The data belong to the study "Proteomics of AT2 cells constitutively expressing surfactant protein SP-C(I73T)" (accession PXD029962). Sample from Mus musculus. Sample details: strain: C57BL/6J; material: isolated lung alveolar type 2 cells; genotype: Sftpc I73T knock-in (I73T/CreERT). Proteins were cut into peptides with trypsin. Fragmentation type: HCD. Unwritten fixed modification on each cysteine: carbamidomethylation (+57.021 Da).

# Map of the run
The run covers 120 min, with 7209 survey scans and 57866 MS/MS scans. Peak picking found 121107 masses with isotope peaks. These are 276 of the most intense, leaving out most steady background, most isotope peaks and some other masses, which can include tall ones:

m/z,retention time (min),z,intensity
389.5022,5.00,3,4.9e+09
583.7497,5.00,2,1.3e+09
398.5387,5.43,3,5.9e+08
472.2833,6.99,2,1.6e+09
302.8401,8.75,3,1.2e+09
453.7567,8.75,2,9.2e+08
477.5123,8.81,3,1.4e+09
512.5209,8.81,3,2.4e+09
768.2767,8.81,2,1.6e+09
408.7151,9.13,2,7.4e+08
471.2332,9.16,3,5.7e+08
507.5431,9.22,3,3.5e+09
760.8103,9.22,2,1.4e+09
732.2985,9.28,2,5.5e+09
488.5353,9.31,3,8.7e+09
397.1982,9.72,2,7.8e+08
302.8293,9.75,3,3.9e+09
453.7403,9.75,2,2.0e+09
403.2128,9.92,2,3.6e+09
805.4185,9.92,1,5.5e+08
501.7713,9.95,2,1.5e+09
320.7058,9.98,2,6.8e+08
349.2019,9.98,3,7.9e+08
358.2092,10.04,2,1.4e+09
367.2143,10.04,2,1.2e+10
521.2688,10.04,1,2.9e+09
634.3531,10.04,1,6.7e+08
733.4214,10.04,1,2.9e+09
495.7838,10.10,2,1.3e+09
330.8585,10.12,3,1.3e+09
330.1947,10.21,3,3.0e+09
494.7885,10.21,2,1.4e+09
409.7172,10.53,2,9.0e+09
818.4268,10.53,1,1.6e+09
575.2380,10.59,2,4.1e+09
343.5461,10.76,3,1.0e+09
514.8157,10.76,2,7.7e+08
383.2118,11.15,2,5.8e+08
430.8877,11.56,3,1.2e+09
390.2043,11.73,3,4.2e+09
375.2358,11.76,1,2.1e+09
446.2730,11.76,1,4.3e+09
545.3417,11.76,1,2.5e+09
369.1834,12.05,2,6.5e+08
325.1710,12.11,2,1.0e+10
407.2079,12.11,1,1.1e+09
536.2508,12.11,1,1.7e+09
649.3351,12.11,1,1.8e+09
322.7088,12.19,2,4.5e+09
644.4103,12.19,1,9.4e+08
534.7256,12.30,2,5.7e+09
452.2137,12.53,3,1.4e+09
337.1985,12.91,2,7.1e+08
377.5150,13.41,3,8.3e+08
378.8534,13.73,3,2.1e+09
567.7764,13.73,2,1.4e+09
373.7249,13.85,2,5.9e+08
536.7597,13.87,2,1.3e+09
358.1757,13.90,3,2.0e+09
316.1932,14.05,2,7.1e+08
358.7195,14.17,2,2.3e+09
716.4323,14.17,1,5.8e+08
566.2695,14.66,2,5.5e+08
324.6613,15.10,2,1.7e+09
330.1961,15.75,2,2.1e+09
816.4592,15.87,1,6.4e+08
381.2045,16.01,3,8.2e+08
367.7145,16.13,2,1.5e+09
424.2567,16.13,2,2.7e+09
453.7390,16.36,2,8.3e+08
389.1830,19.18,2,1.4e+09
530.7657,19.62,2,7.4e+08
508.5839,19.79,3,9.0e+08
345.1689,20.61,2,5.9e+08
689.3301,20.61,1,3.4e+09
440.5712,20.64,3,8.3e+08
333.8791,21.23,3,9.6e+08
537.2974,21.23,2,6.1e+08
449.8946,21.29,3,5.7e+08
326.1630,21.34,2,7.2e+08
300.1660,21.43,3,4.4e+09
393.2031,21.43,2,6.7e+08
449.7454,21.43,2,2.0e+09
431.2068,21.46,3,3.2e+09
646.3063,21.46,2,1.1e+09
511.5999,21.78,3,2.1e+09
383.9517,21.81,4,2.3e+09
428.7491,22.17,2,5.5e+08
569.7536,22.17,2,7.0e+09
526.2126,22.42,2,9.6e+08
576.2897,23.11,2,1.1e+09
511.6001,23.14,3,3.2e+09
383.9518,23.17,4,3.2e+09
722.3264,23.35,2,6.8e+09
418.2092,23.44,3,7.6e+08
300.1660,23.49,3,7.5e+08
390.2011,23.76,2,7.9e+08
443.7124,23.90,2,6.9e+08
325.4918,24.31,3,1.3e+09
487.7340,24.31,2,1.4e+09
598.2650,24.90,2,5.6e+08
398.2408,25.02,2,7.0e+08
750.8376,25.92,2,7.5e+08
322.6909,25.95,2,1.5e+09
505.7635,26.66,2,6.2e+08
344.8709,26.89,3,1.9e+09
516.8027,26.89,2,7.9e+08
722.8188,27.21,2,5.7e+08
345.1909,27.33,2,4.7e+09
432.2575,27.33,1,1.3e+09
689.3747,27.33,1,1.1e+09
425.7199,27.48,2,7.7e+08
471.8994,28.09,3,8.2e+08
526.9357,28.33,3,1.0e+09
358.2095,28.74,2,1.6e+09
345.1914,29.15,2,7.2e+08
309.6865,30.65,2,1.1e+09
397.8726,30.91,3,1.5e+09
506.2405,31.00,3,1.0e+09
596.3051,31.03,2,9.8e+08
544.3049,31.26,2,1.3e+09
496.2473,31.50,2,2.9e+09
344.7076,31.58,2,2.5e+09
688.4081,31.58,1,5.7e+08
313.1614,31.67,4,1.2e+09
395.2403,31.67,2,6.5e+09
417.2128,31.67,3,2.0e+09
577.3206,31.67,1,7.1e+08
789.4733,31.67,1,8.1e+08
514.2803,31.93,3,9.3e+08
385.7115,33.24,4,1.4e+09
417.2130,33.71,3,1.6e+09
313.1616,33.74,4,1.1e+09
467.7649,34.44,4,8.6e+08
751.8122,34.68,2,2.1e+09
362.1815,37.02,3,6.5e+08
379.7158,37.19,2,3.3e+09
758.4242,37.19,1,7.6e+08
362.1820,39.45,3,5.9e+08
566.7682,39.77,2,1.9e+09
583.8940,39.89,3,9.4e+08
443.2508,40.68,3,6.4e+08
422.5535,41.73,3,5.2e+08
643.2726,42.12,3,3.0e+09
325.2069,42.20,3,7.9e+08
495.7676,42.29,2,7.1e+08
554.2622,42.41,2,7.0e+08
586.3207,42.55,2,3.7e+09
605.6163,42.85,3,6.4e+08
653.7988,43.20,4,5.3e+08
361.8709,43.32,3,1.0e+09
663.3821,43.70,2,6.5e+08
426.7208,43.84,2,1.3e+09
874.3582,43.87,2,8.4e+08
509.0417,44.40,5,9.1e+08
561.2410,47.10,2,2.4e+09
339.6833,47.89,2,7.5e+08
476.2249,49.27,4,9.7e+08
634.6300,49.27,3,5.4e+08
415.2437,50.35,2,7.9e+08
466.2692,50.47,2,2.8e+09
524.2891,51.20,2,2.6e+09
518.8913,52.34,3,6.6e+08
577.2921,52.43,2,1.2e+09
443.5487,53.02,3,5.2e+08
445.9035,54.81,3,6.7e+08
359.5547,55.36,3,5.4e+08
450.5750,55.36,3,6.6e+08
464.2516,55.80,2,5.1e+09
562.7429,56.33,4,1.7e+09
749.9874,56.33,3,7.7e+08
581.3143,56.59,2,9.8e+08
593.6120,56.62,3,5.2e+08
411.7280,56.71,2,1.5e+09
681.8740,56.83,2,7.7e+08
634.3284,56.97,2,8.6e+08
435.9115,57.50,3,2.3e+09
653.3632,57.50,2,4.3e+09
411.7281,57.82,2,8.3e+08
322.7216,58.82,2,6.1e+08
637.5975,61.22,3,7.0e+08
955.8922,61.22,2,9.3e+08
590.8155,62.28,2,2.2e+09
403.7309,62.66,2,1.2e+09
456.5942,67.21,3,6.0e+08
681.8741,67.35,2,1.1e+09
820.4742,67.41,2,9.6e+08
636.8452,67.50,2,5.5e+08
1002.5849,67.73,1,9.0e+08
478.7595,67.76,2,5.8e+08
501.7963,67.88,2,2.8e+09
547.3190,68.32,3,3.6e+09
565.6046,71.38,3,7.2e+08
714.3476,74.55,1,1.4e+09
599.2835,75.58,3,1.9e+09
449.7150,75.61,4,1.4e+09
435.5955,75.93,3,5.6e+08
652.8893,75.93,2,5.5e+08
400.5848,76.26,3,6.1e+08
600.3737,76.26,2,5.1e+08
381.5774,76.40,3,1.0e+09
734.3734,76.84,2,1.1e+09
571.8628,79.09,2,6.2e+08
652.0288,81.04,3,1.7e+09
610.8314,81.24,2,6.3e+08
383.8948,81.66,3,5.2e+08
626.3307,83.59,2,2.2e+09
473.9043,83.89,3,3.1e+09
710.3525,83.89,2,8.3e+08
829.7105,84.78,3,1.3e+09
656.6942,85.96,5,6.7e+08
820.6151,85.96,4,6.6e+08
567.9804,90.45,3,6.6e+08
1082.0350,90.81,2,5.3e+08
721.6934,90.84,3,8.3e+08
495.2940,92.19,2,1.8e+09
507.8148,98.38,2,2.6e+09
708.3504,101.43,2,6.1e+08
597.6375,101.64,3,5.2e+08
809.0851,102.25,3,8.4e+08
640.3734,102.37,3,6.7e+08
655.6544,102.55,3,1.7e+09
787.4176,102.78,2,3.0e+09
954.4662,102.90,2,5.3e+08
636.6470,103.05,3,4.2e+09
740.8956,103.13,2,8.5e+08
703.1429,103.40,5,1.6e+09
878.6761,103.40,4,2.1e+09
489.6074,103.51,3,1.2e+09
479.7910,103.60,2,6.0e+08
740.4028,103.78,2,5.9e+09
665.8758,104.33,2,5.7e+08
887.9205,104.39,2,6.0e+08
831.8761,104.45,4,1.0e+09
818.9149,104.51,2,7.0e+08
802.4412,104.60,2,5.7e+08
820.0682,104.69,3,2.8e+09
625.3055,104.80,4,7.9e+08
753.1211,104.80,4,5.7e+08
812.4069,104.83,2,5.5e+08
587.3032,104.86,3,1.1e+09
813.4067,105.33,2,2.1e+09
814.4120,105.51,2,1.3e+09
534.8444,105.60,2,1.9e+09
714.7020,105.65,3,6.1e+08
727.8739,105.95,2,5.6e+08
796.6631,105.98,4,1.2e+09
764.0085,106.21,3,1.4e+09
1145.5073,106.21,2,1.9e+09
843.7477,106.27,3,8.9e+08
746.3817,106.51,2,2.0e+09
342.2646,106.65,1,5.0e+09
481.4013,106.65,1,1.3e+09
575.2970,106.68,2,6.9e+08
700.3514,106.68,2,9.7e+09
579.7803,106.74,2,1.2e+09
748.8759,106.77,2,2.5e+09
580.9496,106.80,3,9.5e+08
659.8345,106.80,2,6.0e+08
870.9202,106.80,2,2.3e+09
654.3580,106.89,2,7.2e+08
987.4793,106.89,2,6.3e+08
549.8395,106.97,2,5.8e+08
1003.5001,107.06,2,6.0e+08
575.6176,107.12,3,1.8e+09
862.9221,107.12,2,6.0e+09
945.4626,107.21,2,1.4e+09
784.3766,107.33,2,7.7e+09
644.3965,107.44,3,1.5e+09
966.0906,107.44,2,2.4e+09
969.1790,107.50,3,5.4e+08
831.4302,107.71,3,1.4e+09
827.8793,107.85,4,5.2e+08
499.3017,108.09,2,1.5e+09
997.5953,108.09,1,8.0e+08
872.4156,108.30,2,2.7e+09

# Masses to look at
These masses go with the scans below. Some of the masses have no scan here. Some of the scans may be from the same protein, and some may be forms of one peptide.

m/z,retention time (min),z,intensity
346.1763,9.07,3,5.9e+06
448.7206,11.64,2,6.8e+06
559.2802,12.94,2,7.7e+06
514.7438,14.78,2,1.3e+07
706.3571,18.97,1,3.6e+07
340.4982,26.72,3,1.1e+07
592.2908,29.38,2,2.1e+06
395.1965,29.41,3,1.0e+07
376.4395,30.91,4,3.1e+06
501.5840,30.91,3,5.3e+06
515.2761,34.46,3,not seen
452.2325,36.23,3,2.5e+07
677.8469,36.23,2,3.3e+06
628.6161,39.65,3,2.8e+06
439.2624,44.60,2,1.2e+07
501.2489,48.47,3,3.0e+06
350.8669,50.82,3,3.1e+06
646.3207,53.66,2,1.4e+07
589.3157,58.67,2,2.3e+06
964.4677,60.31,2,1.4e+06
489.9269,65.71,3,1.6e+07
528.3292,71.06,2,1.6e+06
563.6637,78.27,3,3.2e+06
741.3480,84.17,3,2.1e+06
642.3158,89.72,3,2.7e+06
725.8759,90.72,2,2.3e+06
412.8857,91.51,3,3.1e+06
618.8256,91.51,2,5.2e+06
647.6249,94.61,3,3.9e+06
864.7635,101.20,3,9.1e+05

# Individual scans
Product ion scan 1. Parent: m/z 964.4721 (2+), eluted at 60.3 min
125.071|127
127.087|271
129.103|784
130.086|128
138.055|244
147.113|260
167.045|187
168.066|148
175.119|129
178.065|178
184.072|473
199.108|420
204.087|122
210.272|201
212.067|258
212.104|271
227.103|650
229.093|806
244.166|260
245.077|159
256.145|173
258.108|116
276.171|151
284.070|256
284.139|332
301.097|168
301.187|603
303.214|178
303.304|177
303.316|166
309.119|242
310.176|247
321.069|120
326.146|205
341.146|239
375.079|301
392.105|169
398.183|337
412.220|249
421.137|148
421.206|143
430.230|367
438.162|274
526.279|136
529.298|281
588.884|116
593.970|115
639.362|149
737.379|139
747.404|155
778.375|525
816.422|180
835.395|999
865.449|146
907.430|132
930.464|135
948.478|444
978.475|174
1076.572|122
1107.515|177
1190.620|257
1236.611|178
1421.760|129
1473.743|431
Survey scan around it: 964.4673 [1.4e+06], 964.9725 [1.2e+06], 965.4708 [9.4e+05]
Fragment assignments: 129.103 y1-H2O; 130.086 y1-NH3; 147.113 y1; 212.067 b2-NH3; 229.093 b2; 309.119 b3-NH3; 310.176 y2; 326.146 b3; 341.146 internal NPE; 398.183 internal PWN; 421.206 y3-NH3; 438.162 b4-NH3; 526.279 internal PWNK; 639.362 internal PWNKL; 737.379 y12^2; 778.375 y6; 835.395 y7; 930.464 y8-H2O; 948.478 y8; 1076.572 y9; 1190.620 y10; 1473.743 y12
Suggested sequence: NNPEPWNKLGPNEQYK - 0.99
Source protein: Cytochrome c oxidase subunit NDUFA4 (Ndufa4, Q62425)

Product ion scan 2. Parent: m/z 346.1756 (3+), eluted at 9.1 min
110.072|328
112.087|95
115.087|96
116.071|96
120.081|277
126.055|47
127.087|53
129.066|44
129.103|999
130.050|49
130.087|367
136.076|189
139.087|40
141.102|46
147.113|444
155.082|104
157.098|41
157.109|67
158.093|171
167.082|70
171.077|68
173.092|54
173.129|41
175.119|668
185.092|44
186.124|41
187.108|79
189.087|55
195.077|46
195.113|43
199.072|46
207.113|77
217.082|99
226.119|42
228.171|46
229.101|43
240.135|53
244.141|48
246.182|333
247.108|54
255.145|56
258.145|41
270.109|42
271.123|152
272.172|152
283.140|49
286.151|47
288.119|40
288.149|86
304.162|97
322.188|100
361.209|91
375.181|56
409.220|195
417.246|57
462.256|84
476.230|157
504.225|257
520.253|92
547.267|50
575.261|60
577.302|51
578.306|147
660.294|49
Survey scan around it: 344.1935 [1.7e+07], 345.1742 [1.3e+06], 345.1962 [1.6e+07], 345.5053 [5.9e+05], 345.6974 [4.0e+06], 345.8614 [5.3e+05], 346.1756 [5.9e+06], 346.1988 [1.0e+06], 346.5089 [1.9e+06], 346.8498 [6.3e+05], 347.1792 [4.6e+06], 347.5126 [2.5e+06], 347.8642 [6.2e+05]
Fragment assignments: 112.087 Imm-R-NH3; 129.103 y1-H2O; 130.087 y1-NH3; 147.113 y1; 228.171 y2-H2O; 246.182 y2; 258.145 y5-H2O^2; 270.109 internal SEA-H2O; 271.123 b2-NH3; 288.119 internal SEA; 288.149 b2; 361.209 y3; 375.181 b3; 462.256 y4; 476.230 a4; 504.225 b4; 547.267 a5; 575.261 b5
Suggested sequence: MRSEATDVK - 0.99
Source protein: Myoferlin (Myof, Q69ZN7)

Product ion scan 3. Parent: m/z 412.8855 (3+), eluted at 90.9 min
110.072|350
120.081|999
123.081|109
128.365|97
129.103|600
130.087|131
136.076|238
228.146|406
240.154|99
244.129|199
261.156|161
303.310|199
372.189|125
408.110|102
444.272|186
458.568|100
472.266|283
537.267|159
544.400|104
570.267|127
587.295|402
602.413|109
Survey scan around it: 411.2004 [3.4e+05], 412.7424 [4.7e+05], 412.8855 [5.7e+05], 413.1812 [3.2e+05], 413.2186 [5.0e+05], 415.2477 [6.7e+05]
Fragment assignments: 120.081 Imm-F; 129.103 y1-H2O; 130.087 y1-NH3; 228.146 b2; 244.129 y2-NH3; 261.156 y2; 372.189 y3-H2O; 444.272 a4; 472.266 b4; 537.267 y4; 570.267 b5-NH3; 587.295 b5
Suggested sequence: RAPFDLFENK - 0.99
Source protein: Heat shock protein HSP 90-beta (Hsp90ab1, P11499)

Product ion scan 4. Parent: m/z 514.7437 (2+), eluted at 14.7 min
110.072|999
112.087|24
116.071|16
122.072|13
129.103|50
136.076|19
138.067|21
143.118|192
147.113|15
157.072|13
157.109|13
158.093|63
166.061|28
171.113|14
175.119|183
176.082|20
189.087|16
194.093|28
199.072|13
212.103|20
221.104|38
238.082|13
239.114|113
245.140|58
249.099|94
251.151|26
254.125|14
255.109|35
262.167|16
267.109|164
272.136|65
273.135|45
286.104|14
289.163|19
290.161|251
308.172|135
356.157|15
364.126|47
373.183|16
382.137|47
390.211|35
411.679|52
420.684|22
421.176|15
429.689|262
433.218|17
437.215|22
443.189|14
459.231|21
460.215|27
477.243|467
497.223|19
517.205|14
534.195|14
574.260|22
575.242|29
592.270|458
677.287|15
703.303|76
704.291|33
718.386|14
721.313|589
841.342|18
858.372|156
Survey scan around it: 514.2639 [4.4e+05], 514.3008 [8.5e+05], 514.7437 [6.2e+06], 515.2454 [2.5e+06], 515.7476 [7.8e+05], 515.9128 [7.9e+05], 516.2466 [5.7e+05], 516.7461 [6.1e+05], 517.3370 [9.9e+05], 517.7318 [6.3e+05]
Fragment assignments: 110.072 Imm-H; 112.087 Imm-R-NH3; 143.118 a2; 157.109 y1-H2O; 158.093 y1-NH3; 171.113 b2; 175.119 y1; 189.087 internal ST; 239.114 internal HE-CO; 249.099 internal HE-H2O; 251.151 internal IH; 267.109 internal HE; 272.136 y2-NH3; 289.163 y2; 290.161 b3-H2O; 308.172 b3; 364.126 internal HED-H2O; 373.183 y3-NH3; 382.137 internal HED; 390.211 y3; 420.684 y7-H2O^2; 421.176 y7-NH3^2; 429.689 y7^2; 437.215 b4; 459.231 y4-H2O; 460.215 y4-NH3; 477.243 y4; 574.260 y5-H2O; 575.242 y5-NH3; 592.270 y5; 703.303 y6-H2O; 704.291 y6-NH3; 721.313 y6; 841.342 y7-NH3; 858.372 y7
Suggested sequence: GIHEDSTNR - 0.99
Source protein: Heat shock protein HSP 90-beta (Hsp90ab1, P11499)

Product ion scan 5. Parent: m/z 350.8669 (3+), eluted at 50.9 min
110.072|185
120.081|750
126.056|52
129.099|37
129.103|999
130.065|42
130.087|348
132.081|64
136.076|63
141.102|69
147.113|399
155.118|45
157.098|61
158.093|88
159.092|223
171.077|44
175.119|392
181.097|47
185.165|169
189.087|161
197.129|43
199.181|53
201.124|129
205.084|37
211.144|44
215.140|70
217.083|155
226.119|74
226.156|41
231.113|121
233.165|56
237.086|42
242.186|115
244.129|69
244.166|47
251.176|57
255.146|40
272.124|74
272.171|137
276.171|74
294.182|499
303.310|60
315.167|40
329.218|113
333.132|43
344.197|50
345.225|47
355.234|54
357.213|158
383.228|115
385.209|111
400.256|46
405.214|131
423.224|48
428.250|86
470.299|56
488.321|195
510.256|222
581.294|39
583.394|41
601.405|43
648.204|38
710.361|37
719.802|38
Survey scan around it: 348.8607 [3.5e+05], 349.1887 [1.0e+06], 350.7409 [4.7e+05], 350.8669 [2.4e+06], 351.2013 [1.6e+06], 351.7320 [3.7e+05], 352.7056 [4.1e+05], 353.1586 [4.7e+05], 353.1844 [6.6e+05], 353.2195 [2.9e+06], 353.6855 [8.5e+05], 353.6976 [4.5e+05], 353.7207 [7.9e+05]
Fragment assignments: 120.081 Imm-F; 129.103 y1-H2O; 130.087 y1-NH3; 147.113 y1; 242.186 b2; 276.171 y2-H2O; 294.182 y2; 329.218 a3; 357.213 b3; 405.214 y3-H2O; 423.224 y3; 428.250 internal KDIA; 470.299 b4; 510.256 y4; 581.294 y5
Suggested sequence: LKDIASEFK - 0.99
Source protein: Atlastin-3 (Atl3, Q91YH5)

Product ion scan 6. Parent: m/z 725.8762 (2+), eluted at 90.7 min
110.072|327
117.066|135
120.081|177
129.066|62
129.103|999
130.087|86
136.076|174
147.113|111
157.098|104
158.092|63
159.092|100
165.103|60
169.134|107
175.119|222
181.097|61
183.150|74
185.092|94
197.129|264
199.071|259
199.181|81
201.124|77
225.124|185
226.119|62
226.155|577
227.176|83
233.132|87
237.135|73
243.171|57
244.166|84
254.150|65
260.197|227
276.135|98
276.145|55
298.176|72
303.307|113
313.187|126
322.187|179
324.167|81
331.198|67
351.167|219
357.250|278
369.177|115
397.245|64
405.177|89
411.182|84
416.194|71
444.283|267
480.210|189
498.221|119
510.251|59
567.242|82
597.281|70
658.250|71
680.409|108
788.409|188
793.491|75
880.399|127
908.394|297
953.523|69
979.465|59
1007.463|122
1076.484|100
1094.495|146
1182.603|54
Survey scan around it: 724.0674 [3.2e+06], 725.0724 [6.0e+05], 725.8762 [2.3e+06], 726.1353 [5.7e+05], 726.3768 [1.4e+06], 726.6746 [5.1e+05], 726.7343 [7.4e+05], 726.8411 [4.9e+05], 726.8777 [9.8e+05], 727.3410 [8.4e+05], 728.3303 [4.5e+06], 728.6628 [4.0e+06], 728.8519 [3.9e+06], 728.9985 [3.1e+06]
Fragment assignments: 110.072 Imm-H; 197.129 a2; 225.124 b2; 243.171 y2-NH3; 254.150 a3; 260.197 y2; 313.187 internal SPK; 324.167 internal HVS; 351.167 b4-H2O; 357.250 y3; 369.177 b4; 411.182 internal CLH; 444.283 y4; 480.210 b5-H2O; 498.221 b5; 510.251 internal CLHV; 658.250 b6; 680.409 y6; 793.491 y7; 880.399 a8; 908.394 b8; 953.523 y8; 979.465 a9; 1007.463 b9; 1076.484 b10-H2O; 1094.495 b10
Suggested sequence: [Gln->pyro-Glu]-QLGSECLHVSPKI - 0.99
Source protein: Acyl-coenzyme A thioesterase 1 (Acot1, O55137)

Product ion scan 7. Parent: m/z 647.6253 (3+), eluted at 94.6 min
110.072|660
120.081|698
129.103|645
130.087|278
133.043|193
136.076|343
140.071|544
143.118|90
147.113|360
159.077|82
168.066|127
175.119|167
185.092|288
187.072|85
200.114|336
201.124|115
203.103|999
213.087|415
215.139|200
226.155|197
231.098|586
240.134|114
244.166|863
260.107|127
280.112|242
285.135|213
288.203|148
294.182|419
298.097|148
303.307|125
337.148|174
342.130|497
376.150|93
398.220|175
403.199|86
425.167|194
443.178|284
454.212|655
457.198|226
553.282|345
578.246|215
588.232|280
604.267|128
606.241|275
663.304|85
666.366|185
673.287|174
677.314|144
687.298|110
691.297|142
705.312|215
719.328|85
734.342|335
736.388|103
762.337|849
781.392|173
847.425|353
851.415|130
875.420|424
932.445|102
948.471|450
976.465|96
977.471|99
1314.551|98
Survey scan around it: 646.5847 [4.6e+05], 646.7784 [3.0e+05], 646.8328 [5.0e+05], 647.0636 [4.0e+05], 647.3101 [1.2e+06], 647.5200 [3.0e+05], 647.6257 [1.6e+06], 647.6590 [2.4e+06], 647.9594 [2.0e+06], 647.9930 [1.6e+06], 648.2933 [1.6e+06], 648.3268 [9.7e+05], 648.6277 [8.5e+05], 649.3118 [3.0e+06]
Fragment assignments: 110.072 Imm-H; 120.081 Imm-F; 129.103 y1-H2O; 130.087 y1-NH3; 133.043 Imm-C(cam); 147.113 y1; 203.103 a2; 213.087 b2-H2O; 231.098 b2; 294.182 y2; 398.220 internal LFH; 454.212 y3; 553.282 y4; 666.366 y5; 781.392 y6
Suggested sequence: TELFHCENEDLVCFK - 0.99
Source protein: Adenosine 5'-monophosphoramidase HINT3 (Hint3, Q9CPS6)

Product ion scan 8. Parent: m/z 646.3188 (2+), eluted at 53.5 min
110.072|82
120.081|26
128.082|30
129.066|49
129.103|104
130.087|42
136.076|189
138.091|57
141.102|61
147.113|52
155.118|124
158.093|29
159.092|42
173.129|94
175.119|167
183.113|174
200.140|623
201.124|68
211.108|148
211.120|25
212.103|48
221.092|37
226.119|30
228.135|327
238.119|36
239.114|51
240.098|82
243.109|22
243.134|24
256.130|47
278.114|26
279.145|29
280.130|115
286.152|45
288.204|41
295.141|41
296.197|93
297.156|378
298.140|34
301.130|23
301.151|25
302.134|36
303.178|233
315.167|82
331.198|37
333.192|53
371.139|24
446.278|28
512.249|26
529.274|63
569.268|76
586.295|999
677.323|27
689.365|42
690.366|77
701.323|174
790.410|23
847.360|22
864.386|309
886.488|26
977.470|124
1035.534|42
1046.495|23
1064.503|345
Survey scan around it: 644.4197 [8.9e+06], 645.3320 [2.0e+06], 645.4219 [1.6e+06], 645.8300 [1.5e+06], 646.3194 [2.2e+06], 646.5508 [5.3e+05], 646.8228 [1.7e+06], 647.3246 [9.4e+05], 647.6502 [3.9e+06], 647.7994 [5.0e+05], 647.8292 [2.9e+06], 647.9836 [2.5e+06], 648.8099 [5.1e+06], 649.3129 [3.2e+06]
Fragment assignments: 136.076 Imm-Y; 158.093 y1-NH3; 173.129 internal LS-CO; 175.119 y1; 183.113 internal LS-H2O; 200.140 a2; 201.124 internal LS; 211.108 b2-NH3; 228.135 b2; 286.152 y2-NH3; 297.156 b3-H2O; 298.140 b3-NH3; 303.178 y2; 315.167 b3; 512.249 y4-NH3; 529.274 y4; 569.268 y5-NH3; 586.295 y5; 701.323 y6; 847.360 y7-NH3; 864.386 y7; 977.470 y8; 1046.495 y9-H2O; 1064.503 y9
Suggested sequence: NLSIYDGPEQR - 0.99
Source protein: Electron transfer flavoprotein-ubiquinone oxidoreductase, mitochondrial (Etfdh, Q921G7)

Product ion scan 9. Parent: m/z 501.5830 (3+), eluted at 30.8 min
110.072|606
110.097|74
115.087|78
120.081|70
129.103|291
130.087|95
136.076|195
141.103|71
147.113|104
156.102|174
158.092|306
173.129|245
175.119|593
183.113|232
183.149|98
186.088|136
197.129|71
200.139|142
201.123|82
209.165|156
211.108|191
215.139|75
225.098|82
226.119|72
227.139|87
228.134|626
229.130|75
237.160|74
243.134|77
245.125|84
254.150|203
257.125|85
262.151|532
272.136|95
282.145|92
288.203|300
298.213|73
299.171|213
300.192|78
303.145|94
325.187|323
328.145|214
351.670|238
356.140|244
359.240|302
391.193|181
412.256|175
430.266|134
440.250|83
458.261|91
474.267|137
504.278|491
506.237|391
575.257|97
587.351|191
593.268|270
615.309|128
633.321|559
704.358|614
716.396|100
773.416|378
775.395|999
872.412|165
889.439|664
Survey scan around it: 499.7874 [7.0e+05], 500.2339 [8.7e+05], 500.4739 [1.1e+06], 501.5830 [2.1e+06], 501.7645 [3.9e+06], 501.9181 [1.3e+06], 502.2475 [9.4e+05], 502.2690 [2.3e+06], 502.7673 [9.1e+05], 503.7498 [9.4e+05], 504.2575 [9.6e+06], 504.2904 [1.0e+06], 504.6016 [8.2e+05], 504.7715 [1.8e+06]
Fragment assignments: 110.072 Imm-H; 136.076 Imm-Y; 158.092 y1-NH3; 175.119 y1; 229.130 y2-NH3; 303.145 b2-NH3; 359.240 y3; 474.267 y4; 506.237 b4; 575.257 b5-H2O; 587.351 y5; 593.268 b5; 716.396 y6; 773.416 y7
Suggested sequence: YRADSHGELDLAR - 0.99
Source protein: Acyl-coenzyme A thioesterase 1 (Acot1, O55137) (or a close relative)
Another precursor seems to contribute: INAAEIESR, 2+, precursor 501.76. Ions: 228.134 b2; 262.151 y2; 299.171 b3; 391.193 y3; 504.278 y4; 633.321 y5; 704.358 y6; 775.395 y7; 889.439 y8

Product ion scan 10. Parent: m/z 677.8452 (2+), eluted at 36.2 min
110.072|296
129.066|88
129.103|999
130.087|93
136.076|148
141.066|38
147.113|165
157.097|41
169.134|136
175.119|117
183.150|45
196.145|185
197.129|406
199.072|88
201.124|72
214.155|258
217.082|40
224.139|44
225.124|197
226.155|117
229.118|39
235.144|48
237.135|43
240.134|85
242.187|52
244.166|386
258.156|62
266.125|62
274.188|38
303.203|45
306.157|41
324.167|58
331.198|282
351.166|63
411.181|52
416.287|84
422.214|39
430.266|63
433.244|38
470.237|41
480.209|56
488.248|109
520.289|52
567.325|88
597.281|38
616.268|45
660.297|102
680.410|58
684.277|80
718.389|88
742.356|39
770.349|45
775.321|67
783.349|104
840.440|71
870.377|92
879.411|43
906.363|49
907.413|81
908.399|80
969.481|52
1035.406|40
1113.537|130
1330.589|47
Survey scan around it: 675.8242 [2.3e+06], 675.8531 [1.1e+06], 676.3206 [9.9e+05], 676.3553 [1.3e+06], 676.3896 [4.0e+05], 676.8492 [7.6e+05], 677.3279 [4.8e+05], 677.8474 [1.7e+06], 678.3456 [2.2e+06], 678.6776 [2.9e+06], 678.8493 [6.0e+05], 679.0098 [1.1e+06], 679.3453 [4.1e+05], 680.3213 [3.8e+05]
Fragment assignments: 110.072 Imm-H; 129.103 y1-H2O; 130.087 y1-NH3; 147.113 y1; 214.155 a2; 224.139 b2-H2O; 225.124 b2-NH3; 226.155 y2-H2O; 244.166 y2; 306.157 internal HVS-H2O; 324.167 internal HVS; 331.198 y3; 411.181 internal CLH; 430.266 y4; 567.325 y5; 680.410 y6; 770.349 b7-H2O; 840.440 y7; 907.413 b8-H2O; 908.399 b8-NH3; 969.481 y8; 1113.537 y10
Suggested sequence: QLGSECLHVSPK - 0.99
Source protein: Acyl-coenzyme A thioesterase 1 (Acot1, O55137)

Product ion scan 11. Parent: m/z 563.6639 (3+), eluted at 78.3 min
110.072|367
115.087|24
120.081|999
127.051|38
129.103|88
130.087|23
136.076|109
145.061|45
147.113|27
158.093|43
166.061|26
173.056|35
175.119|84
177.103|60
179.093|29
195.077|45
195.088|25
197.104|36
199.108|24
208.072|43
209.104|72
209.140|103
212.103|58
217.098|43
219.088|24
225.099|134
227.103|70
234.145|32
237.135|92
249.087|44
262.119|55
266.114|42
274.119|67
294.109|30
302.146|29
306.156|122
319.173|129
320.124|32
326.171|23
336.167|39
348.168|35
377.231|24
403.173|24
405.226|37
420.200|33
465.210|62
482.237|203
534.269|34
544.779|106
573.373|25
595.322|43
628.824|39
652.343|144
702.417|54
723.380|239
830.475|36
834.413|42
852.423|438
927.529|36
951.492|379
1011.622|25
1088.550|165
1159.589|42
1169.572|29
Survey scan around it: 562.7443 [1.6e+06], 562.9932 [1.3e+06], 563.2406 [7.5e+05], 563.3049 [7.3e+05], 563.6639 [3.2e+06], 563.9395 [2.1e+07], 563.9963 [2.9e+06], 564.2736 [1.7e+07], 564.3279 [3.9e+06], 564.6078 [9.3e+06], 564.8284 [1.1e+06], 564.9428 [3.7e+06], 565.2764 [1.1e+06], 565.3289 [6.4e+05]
Fragment assignments: 110.072 Imm-H; 129.103 y1-H2O; 130.087 y1-NH3; 147.113 y1; 197.104 a2; 217.098 b4-H2O^2; 225.099 b2; 234.145 y2; 1011.622 y11
Suggested sequence: SHPEVKGPGIGLLGISK - 0.90
Source protein: Acyl-coenzyme A thioesterase 1 (Acot1, O55137) (or a close relative)
Another precursor seems to contribute: DGFNPAHVEAGLYGSR, 3+, precursor 563.94. Ions: 173.056 b2; 175.119 y1; 319.173 y3; 320.124 b3; 482.237 y4; 595.322 y5; 652.343 y6; 723.380 y7; 852.423 y8; 951.492 y9; 1088.550 y10; 1159.589 y11

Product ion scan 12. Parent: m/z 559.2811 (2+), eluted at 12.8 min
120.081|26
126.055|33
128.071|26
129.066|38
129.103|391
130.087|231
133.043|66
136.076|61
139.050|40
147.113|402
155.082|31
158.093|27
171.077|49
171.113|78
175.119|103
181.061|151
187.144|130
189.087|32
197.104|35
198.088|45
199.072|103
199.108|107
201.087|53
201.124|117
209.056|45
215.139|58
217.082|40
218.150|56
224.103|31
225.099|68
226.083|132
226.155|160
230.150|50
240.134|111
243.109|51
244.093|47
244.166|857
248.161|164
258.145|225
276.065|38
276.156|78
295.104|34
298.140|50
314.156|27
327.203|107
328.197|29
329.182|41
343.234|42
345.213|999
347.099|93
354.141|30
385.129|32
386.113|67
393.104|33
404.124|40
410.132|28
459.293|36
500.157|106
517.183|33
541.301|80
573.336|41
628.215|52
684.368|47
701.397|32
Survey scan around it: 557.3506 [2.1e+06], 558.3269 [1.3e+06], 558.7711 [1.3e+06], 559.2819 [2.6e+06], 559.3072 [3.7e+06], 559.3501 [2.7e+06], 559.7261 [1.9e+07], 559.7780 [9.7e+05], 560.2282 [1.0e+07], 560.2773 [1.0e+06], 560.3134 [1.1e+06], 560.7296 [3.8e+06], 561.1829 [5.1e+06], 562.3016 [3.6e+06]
Fragment assignments: 129.103 y1-H2O; 130.087 y1-NH3; 147.113 y1; 189.087 a2; 199.072 b2-H2O; 201.124 y2-NH3; 217.082 b2; 218.150 y2; 328.197 y3-H2O; 329.182 y3-NH3; 459.293 y4; 573.336 y5; 684.368 y6-NH3; 701.397 y6
Suggested sequence: ESAEQNLQAK - 0.99
Source protein: Tektin-2 (Tekt2, Q922G7)

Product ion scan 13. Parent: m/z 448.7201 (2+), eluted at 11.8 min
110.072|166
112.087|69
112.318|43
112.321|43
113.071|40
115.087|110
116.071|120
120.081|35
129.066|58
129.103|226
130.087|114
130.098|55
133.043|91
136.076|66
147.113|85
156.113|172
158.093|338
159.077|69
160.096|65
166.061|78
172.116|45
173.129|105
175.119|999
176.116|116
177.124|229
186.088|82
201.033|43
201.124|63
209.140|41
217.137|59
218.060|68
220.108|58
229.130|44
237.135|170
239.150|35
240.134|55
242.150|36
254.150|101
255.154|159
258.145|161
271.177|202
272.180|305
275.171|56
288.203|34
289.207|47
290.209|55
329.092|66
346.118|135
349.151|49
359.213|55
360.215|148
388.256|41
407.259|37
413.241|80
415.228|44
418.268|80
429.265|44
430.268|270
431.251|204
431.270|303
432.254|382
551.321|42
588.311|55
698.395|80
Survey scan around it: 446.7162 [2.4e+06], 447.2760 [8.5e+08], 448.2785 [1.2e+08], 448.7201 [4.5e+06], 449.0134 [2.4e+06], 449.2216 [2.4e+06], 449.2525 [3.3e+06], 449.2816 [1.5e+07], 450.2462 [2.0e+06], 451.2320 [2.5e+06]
Fragment assignments: 129.103 y1-H2O; 130.087 y1-NH3; 133.043 a1; 136.076 Imm-Y; 147.113 y1; 218.060 b2; 258.145 y2-NH3; 275.171 y2; 329.092 b3-NH3; 346.118 b3; 388.256 y3; 551.321 y4
Suggested sequence: CGQYIQK - 0.90
Source protein: Myoferlin (Myof, Q69ZN7)

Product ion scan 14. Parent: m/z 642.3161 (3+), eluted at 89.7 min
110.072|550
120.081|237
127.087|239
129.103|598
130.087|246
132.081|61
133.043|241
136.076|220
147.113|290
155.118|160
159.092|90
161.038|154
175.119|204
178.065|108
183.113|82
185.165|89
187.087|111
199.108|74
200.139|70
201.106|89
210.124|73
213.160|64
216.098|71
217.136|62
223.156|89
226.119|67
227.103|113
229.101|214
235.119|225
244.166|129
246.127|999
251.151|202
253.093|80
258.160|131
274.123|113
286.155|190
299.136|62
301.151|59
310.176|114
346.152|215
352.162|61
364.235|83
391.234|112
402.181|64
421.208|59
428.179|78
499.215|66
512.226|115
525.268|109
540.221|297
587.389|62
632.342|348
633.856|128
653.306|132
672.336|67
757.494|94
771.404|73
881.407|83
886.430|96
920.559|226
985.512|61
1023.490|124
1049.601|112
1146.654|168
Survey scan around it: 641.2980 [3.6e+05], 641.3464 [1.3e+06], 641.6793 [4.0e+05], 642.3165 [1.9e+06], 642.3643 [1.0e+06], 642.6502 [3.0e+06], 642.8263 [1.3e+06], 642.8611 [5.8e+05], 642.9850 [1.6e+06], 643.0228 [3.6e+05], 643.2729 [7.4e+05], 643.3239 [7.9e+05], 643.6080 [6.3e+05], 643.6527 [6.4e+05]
Fragment assignments: 110.072 Imm-H; 120.081 Imm-F; 129.103 y1-H2O; 130.087 y1-NH3; 133.043 a1; 136.076 Imm-Y; 147.113 y1; 246.127 a2; 274.123 b2; 301.151 internal TQA; 310.176 y2; 352.162 internal HDV; 402.181 b3; 421.208 y3-NH3; 525.268 y4; 672.336 y5; 771.404 y6; 881.407 b15-NH3^2; 886.430 y7; 1023.490 y8
Suggested sequence: CLQSTQAIHDVFSQYK - 0.99
Source protein: Actin-histidine N-methyltransferase (Setd3, Q91WC0)

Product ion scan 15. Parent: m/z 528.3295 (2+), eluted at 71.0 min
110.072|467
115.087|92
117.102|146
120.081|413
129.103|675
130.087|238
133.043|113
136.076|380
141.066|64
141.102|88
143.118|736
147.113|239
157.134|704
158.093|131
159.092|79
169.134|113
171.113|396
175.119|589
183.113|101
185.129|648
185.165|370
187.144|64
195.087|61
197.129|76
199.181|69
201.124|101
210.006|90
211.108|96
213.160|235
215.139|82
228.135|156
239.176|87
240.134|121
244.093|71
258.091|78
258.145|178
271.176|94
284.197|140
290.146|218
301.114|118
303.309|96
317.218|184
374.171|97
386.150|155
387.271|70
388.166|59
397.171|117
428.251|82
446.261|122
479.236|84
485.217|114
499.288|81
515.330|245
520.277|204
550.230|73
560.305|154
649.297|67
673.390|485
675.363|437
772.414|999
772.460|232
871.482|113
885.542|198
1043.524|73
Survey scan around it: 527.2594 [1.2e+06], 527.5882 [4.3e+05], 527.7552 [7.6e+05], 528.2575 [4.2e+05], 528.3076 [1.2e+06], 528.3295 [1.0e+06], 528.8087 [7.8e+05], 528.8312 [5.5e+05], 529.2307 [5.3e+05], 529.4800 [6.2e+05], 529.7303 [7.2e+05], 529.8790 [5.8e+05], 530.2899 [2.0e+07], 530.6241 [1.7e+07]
Fragment assignments: 129.103 y1-H2O; 130.087 y1-NH3; 143.118 a2; 147.113 y1; 171.113 b2; 284.197 b3; 301.114 internal NEG; 317.218 y3; 428.251 y4-H2O; 446.261 y4; 560.305 y5; 673.390 y6; 772.460 y7; 885.542 y8
Suggested sequence: AVIVLNEGIK - 0.99
Source protein: Carboxypeptidase D (Cpd, O89001)
Another precursor seems to contribute: ALVPCQVLR, 2+, precursor 528.31. Ions: 175.119 y1; 185.129 b2; 387.271 y3; 515.330 y4; 675.363 y5; 772.414 y6; 871.482 y7

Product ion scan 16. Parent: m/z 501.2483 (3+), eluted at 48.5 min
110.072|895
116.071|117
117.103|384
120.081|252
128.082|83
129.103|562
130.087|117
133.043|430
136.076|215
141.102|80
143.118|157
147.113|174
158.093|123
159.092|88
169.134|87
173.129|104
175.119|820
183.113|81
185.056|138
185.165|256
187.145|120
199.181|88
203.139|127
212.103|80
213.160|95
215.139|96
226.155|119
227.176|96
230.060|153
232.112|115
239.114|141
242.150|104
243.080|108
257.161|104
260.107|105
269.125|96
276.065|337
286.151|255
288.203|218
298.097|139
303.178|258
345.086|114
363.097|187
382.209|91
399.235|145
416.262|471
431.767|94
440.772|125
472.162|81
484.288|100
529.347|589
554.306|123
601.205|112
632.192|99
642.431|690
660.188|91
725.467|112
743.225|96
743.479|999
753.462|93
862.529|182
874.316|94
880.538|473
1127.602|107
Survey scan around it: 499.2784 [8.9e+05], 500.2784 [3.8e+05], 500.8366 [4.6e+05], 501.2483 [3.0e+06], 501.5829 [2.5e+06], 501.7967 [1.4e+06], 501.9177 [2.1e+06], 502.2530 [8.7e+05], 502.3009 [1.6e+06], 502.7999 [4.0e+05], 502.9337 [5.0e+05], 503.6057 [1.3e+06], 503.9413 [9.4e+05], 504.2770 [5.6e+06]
Fragment assignments: 110.072 Imm-H; 133.043 Imm-C(cam); 158.093 y1-NH3; 175.119 y1; 187.145 internal TL-CO; 199.181 internal LL-CO; 215.139 internal TL; 227.176 internal LL; 232.112 a2; 239.114 internal HT; 242.150 internal LQ; 260.107 b2; 276.065 internal CD; 286.151 y2-NH3; 298.097 internal CH; 303.178 y2; 345.086 internal CDS-H2O; 363.097 internal CDS; 399.235 y3-NH3; 416.262 y3; 431.767 y7-H2O^2; 440.772 y7^2; 529.347 y4; 642.431 y5; 725.467 y6-H2O; 743.479 y6; 862.529 y7-H2O; 880.538 y7; 1127.602 y9
Suggested sequence: VCDSCHTLLLQR - 0.99
Source protein: RUN and FYVE domain-containing protein 1 (Rufy1, Q8BIJ7)

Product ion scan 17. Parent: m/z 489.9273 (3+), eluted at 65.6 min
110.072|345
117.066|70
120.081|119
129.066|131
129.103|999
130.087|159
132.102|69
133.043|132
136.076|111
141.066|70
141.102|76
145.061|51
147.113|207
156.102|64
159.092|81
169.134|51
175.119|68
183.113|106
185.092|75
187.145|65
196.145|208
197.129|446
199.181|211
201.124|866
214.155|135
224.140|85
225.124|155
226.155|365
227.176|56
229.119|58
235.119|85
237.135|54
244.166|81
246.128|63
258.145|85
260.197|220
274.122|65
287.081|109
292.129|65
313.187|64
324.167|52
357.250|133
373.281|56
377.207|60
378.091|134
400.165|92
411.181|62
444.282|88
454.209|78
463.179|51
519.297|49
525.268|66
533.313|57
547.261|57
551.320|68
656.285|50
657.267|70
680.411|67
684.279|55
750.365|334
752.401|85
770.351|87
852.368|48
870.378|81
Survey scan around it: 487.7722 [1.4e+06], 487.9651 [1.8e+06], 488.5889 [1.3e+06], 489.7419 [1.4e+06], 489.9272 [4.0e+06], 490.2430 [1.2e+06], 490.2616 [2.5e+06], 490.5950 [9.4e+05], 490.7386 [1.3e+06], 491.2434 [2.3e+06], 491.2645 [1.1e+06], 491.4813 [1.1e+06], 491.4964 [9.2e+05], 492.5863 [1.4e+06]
Compared with scan 6, this peptide measures about 17.02 Da heavier. Recurring here: scan 6's y2, y3, y4 and y6.
Fragment assignments: 110.072 Imm-H; 132.102 y1; 133.043 Imm-C(cam); 214.155 a2; 224.140 b2-H2O; 225.124 b2-NH3; 260.197 y2; 357.250 y3; 444.282 y4; 454.209 b8-H2O^2; 547.261 b10-H2O^2; 657.267 b6-H2O; 680.411 y6; 770.351 b7-H2O
Suggested sequence: QLGSECLHVSPKI - 0.90
Source protein: Acyl-coenzyme A thioesterase 1 (Acot1, O55137)

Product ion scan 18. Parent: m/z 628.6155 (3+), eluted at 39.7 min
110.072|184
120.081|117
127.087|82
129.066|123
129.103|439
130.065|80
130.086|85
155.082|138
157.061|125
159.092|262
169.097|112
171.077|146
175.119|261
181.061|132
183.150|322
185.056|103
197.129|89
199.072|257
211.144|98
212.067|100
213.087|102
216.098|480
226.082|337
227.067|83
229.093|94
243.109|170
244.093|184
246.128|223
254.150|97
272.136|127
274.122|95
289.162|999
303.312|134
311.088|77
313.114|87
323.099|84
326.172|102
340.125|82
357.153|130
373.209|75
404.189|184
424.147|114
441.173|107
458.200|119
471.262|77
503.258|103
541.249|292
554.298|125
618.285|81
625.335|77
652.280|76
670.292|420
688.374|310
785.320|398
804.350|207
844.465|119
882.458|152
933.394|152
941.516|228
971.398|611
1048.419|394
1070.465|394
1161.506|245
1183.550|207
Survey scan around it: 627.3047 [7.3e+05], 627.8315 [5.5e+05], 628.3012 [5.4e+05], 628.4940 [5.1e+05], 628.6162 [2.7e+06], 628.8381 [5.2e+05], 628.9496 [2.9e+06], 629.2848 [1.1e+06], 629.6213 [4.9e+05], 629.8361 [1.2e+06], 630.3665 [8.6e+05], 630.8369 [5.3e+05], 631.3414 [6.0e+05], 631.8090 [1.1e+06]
Fragment assignments: 110.072 Imm-H; 159.092 Imm-W; 175.119 y1; 216.098 a2; 226.082 b2-H2O; 227.067 b2-NH3; 229.093 internal NN; 243.109 internal NQ; 244.093 b2; 272.136 y2-NH3; 289.162 y2; 357.153 internal NNQ; 404.189 y3; 441.173 b4-H2O; 458.200 internal TNNQ; 541.249 y4; 652.280 y5-H2O; 670.292 y5; 785.320 y6; 971.398 y7; 1070.465 y8; 1183.550 y9
Suggested sequence: NETNNQIVWDEHDNR - 0.99
Source protein: Tektin-2 (Tekt2, Q922G7)

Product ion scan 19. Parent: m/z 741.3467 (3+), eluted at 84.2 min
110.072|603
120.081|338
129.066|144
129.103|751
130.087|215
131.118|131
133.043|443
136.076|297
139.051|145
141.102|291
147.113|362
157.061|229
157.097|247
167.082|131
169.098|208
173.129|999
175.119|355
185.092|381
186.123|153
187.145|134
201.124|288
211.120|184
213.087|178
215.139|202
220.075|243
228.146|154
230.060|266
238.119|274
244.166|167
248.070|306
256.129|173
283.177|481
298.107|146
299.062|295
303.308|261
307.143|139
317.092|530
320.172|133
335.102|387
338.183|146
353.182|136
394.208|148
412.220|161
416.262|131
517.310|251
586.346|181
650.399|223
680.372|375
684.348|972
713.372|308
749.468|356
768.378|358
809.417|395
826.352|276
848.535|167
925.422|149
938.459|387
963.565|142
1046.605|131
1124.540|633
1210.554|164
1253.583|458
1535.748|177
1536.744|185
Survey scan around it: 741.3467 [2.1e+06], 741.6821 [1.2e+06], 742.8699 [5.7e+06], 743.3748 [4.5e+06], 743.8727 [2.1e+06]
Fragment assignments: 133.043 a1; 136.076 Imm-Y; 175.119 y1; 220.075 a2; 230.060 b2-H2O; 238.119 internal SPA-H2O; 248.070 b2; 256.129 internal SPA; 283.177 internal PGK; 317.092 b3-H2O; 335.102 b3; 353.182 internal SPAP; 412.220 internal PGKE; 416.262 y3; 517.310 y4; 680.372 y5; 768.378 y12^2; 809.417 y6; 938.459 y7; 1124.540 y8; 1253.583 y9; 1535.748 y12; 1536.744 y12 M+1
Suggested sequence: CSSPAPSPGKEWEEYTQIR - 0.99
Source protein: Actin-histidine N-methyltransferase (Setd3, Q91WC0)

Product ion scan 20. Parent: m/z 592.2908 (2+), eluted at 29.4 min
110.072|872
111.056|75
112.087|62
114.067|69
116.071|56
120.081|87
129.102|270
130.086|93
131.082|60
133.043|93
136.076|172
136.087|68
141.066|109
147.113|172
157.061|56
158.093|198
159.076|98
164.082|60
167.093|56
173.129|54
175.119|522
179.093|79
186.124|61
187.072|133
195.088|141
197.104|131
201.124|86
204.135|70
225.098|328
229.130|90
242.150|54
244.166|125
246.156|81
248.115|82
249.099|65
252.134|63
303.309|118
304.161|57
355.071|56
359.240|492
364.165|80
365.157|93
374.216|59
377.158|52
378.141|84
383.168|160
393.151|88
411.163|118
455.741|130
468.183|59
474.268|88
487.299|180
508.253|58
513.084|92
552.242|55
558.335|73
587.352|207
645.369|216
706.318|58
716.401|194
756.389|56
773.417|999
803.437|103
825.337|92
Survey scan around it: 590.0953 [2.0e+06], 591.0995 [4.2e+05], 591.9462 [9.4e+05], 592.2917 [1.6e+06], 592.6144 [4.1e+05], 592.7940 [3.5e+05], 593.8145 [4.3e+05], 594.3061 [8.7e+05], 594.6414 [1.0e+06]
Against scan 9, this peptide measures about 319.16 Da lighter. Shared peaks include that scan's y1, y3, y4, y5, y6 and y7. Shifted by that mass: scan 9's b4 to 187.072 (b2 here).
Fragment assignments: 110.072 Imm-H; 112.087 Imm-R-NH3; 158.093 y1-NH3; 159.076 a2; 167.093 internal HG-CO; 175.119 y1; 187.072 b2; 195.088 internal HG; 197.104 internal SH-CO; 225.098 internal SH; 229.130 y2-NH3; 246.156 y2; 359.240 y3; 383.168 a4; 393.151 b4-H2O; 411.163 b4; 455.741 y8^2; 468.183 b5; 474.268 y4; 587.352 y5; 716.401 y6; 756.389 y7-NH3; 773.417 y7; 825.337 b8
Suggested sequence: ADSHGELDLAR - 0.99
Source protein: Acyl-coenzyme A thioesterase 1 (Acot1, O55137) (or a close relative)

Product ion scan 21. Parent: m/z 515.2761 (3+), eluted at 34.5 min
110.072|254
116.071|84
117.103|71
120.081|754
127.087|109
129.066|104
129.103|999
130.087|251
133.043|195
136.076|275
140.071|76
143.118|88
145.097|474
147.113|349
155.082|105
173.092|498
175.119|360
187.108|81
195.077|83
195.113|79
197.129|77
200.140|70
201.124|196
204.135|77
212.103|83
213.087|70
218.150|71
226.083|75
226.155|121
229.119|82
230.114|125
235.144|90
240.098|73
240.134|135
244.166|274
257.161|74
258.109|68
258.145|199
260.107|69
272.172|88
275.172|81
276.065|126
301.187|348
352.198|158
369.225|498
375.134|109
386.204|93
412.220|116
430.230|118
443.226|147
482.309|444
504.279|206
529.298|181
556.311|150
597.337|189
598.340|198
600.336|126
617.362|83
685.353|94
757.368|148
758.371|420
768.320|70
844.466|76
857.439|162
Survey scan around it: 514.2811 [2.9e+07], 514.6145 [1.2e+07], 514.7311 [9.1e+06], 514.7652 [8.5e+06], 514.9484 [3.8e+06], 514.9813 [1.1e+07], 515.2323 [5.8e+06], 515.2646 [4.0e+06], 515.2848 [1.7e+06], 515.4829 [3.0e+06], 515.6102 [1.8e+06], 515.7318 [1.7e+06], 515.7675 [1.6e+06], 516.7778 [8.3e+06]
Fragment assignments: 129.103 y1-H2O; 130.087 y1-NH3; 147.113 y1; 200.140 b2; 257.161 y2-H2O; 258.145 y2-NH3; 275.172 y2; 386.204 y3-NH3; 443.226 b4; 504.279 y4; 556.311 b5; 600.336 y5-NH3; 617.362 y5; 685.353 b6
Suggested sequence: KAQDLENQLTQQK - 0.99
Source protein: Forkhead-associated domain-containing protein 1 (Fhad1, A6PWD2)
Another precursor seems to contribute: TAVCDIPPR, 2+, precursor 514.77. Ions: 173.092 b2; 175.119 y1; 272.172 y2; 369.225 y3; 482.309 y4; 597.337 y5; 757.368 y6

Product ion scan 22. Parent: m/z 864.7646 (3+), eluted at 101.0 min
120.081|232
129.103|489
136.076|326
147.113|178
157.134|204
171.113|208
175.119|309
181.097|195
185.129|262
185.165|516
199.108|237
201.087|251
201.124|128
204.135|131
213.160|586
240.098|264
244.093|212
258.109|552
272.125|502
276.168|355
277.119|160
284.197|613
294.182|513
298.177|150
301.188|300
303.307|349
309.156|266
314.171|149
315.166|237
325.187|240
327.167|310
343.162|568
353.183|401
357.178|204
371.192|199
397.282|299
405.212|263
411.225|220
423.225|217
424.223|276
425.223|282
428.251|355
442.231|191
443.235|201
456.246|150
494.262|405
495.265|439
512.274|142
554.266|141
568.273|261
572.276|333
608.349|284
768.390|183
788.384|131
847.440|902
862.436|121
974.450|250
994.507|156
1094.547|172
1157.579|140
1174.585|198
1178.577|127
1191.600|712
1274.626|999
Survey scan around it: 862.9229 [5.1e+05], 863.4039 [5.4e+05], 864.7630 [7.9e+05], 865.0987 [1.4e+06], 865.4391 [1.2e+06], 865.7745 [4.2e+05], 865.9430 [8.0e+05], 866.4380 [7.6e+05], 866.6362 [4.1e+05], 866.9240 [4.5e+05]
Fragment assignments: 136.076 Imm-Y; 175.119 y1; 185.165 a2; 213.160 b2; 276.168 y2; 284.197 b3; 298.177 internal PSL; 309.156 internal PTQ-H2O; 327.167 internal PTQ; 397.282 b4; 405.212 y3; 424.223 y7-H2O^2; 568.273 y4; 768.390 y6; 847.440 y7-H2O; 1094.547 y9; 1174.585 y10-NH3; 1191.600 y10
Suggested sequence: LVALLDCGQNSTEPTQPSLYETR - 0.90
Source protein: Outer dynein arm-docking complex subunit 2 (Odad2, B2RY50)

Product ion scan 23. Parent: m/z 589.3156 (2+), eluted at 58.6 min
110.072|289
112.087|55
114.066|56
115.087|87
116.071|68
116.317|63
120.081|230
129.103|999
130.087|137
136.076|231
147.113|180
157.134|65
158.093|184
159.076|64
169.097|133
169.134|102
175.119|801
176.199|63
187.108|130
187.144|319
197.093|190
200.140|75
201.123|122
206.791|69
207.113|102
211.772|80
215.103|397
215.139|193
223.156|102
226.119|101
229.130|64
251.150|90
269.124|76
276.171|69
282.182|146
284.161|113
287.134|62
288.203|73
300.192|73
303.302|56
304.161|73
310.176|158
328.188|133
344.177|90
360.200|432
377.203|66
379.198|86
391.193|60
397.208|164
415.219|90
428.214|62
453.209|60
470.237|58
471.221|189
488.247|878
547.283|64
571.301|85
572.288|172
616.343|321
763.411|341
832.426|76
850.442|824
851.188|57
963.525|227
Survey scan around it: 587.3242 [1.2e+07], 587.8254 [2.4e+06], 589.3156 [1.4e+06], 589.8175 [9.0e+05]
Fragment assignments: 112.087 Imm-R-NH3; 120.081 Imm-F; 158.093 y1-NH3; 175.119 y1; 187.108 a2; 187.144 internal TL-CO; 197.093 b2-H2O; 201.123 internal LS; 215.103 b2; 215.139 internal TL; 276.171 internal FK; 287.134 y2-NH3; 300.192 a3; 304.161 y2; 310.176 b3-H2O; 328.188 b3; 391.193 y3; 397.208 b4-H2O; 415.219 b4; 470.237 y4-H2O; 471.221 y4-NH3; 488.247 y4; 616.343 y5; 763.411 y6; 832.426 y7-H2O; 850.442 y7; 963.525 y8
Suggested sequence: [Acetyl]-ATLSFKPSER - 0.99
Source protein: Tektin-2 (Tekt2, Q922G7)

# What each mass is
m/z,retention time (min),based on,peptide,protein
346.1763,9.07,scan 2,MRSEATDVK,Myof
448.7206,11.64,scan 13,CGQYIQK,Myof
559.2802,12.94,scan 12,ESAEQNLQAK,Tekt2
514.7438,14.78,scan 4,GIHEDSTNR,Hsp90ab1
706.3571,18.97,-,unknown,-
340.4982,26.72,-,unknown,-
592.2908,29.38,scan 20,ADSHGELDLAR,Acot1 (or a close relative)
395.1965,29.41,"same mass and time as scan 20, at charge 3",ADSHGELDLAR,Acot1 (or a close relative)
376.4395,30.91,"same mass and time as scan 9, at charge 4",YRADSHGELDLAR,Acot1 (or a close relative)
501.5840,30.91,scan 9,YRADSHGELDLAR,Acot1 (or a close relative)
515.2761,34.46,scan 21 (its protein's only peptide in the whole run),KAQDLENQLTQQK,Fhad1 (rests on one peptide)
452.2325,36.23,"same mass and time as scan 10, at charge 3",QLGSECLHVSPK,Acot1
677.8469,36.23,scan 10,QLGSECLHVSPK,Acot1
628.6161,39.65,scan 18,NETNNQIVWDEHDNR,Tekt2
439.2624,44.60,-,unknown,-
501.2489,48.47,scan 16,VCDSCHTLLLQR,Rufy1
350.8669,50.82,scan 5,LKDIASEFK,Atl3
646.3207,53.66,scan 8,NLSIYDGPEQR,Etfdh
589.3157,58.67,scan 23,[Acetyl]-ATLSFKPSER,Tekt2
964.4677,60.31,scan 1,NNPEPWNKLGPNEQYK,Ndufa4
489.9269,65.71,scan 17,QLGSECLHVSPKI,Acot1
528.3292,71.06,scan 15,AVIVLNEGIK,Cpd
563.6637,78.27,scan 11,SHPEVKGPGIGLLGISK,Acot1 (or a close relative)
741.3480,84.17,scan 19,CSSPAPSPGKEWEEYTQIR,Setd3
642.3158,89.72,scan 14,CLQSTQAIHDVFSQYK,Setd3
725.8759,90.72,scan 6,[Gln->pyro-Glu]-QLGSECLHVSPKI,Acot1
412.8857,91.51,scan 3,RAPFDLFENK,Hsp90ab1
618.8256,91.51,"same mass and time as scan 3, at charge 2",RAPFDLFENK,Hsp90ab1
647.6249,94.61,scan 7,TELFHCENEDLVCFK,Hint3
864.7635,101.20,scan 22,LVALLDCGQNSTEPTQPSLYETR,Odad2

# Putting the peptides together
- Scans 2 and 13: 2 peptides of Myoferlin (Myof, Q69ZN7). These scans cover residues 727-735 and 1454-1460 of its 2048 residues.
- Scans 3 and 4: 2 peptides of Heat shock protein HSP 90-beta (Hsp90ab1, P11499). These scans cover residues 338-347 and 440-448 of its 724 residues.
- Scans 6, 9, 10, 11, 17 and 20: 5 peptides of Acyl-coenzyme A thioesterase 1 (Acot1, O55137). These scans cover residues 52-64, 217-233 and 407-419 of its 419 residues. 3 of the peptides could also come from a close relative.
- Scans 12, 18 and 23: 3 peptides of Tektin-2 (Tekt2, Q922G7). These scans cover residues 2-11, 47-61 and 97-106 of its 430 residues.
- Scans 14 and 19: 2 peptides of Actin-histidine N-methyltransferase (Setd3, Q91WC0). These scans cover residues 36-54 and 196-211 of its 594 residues.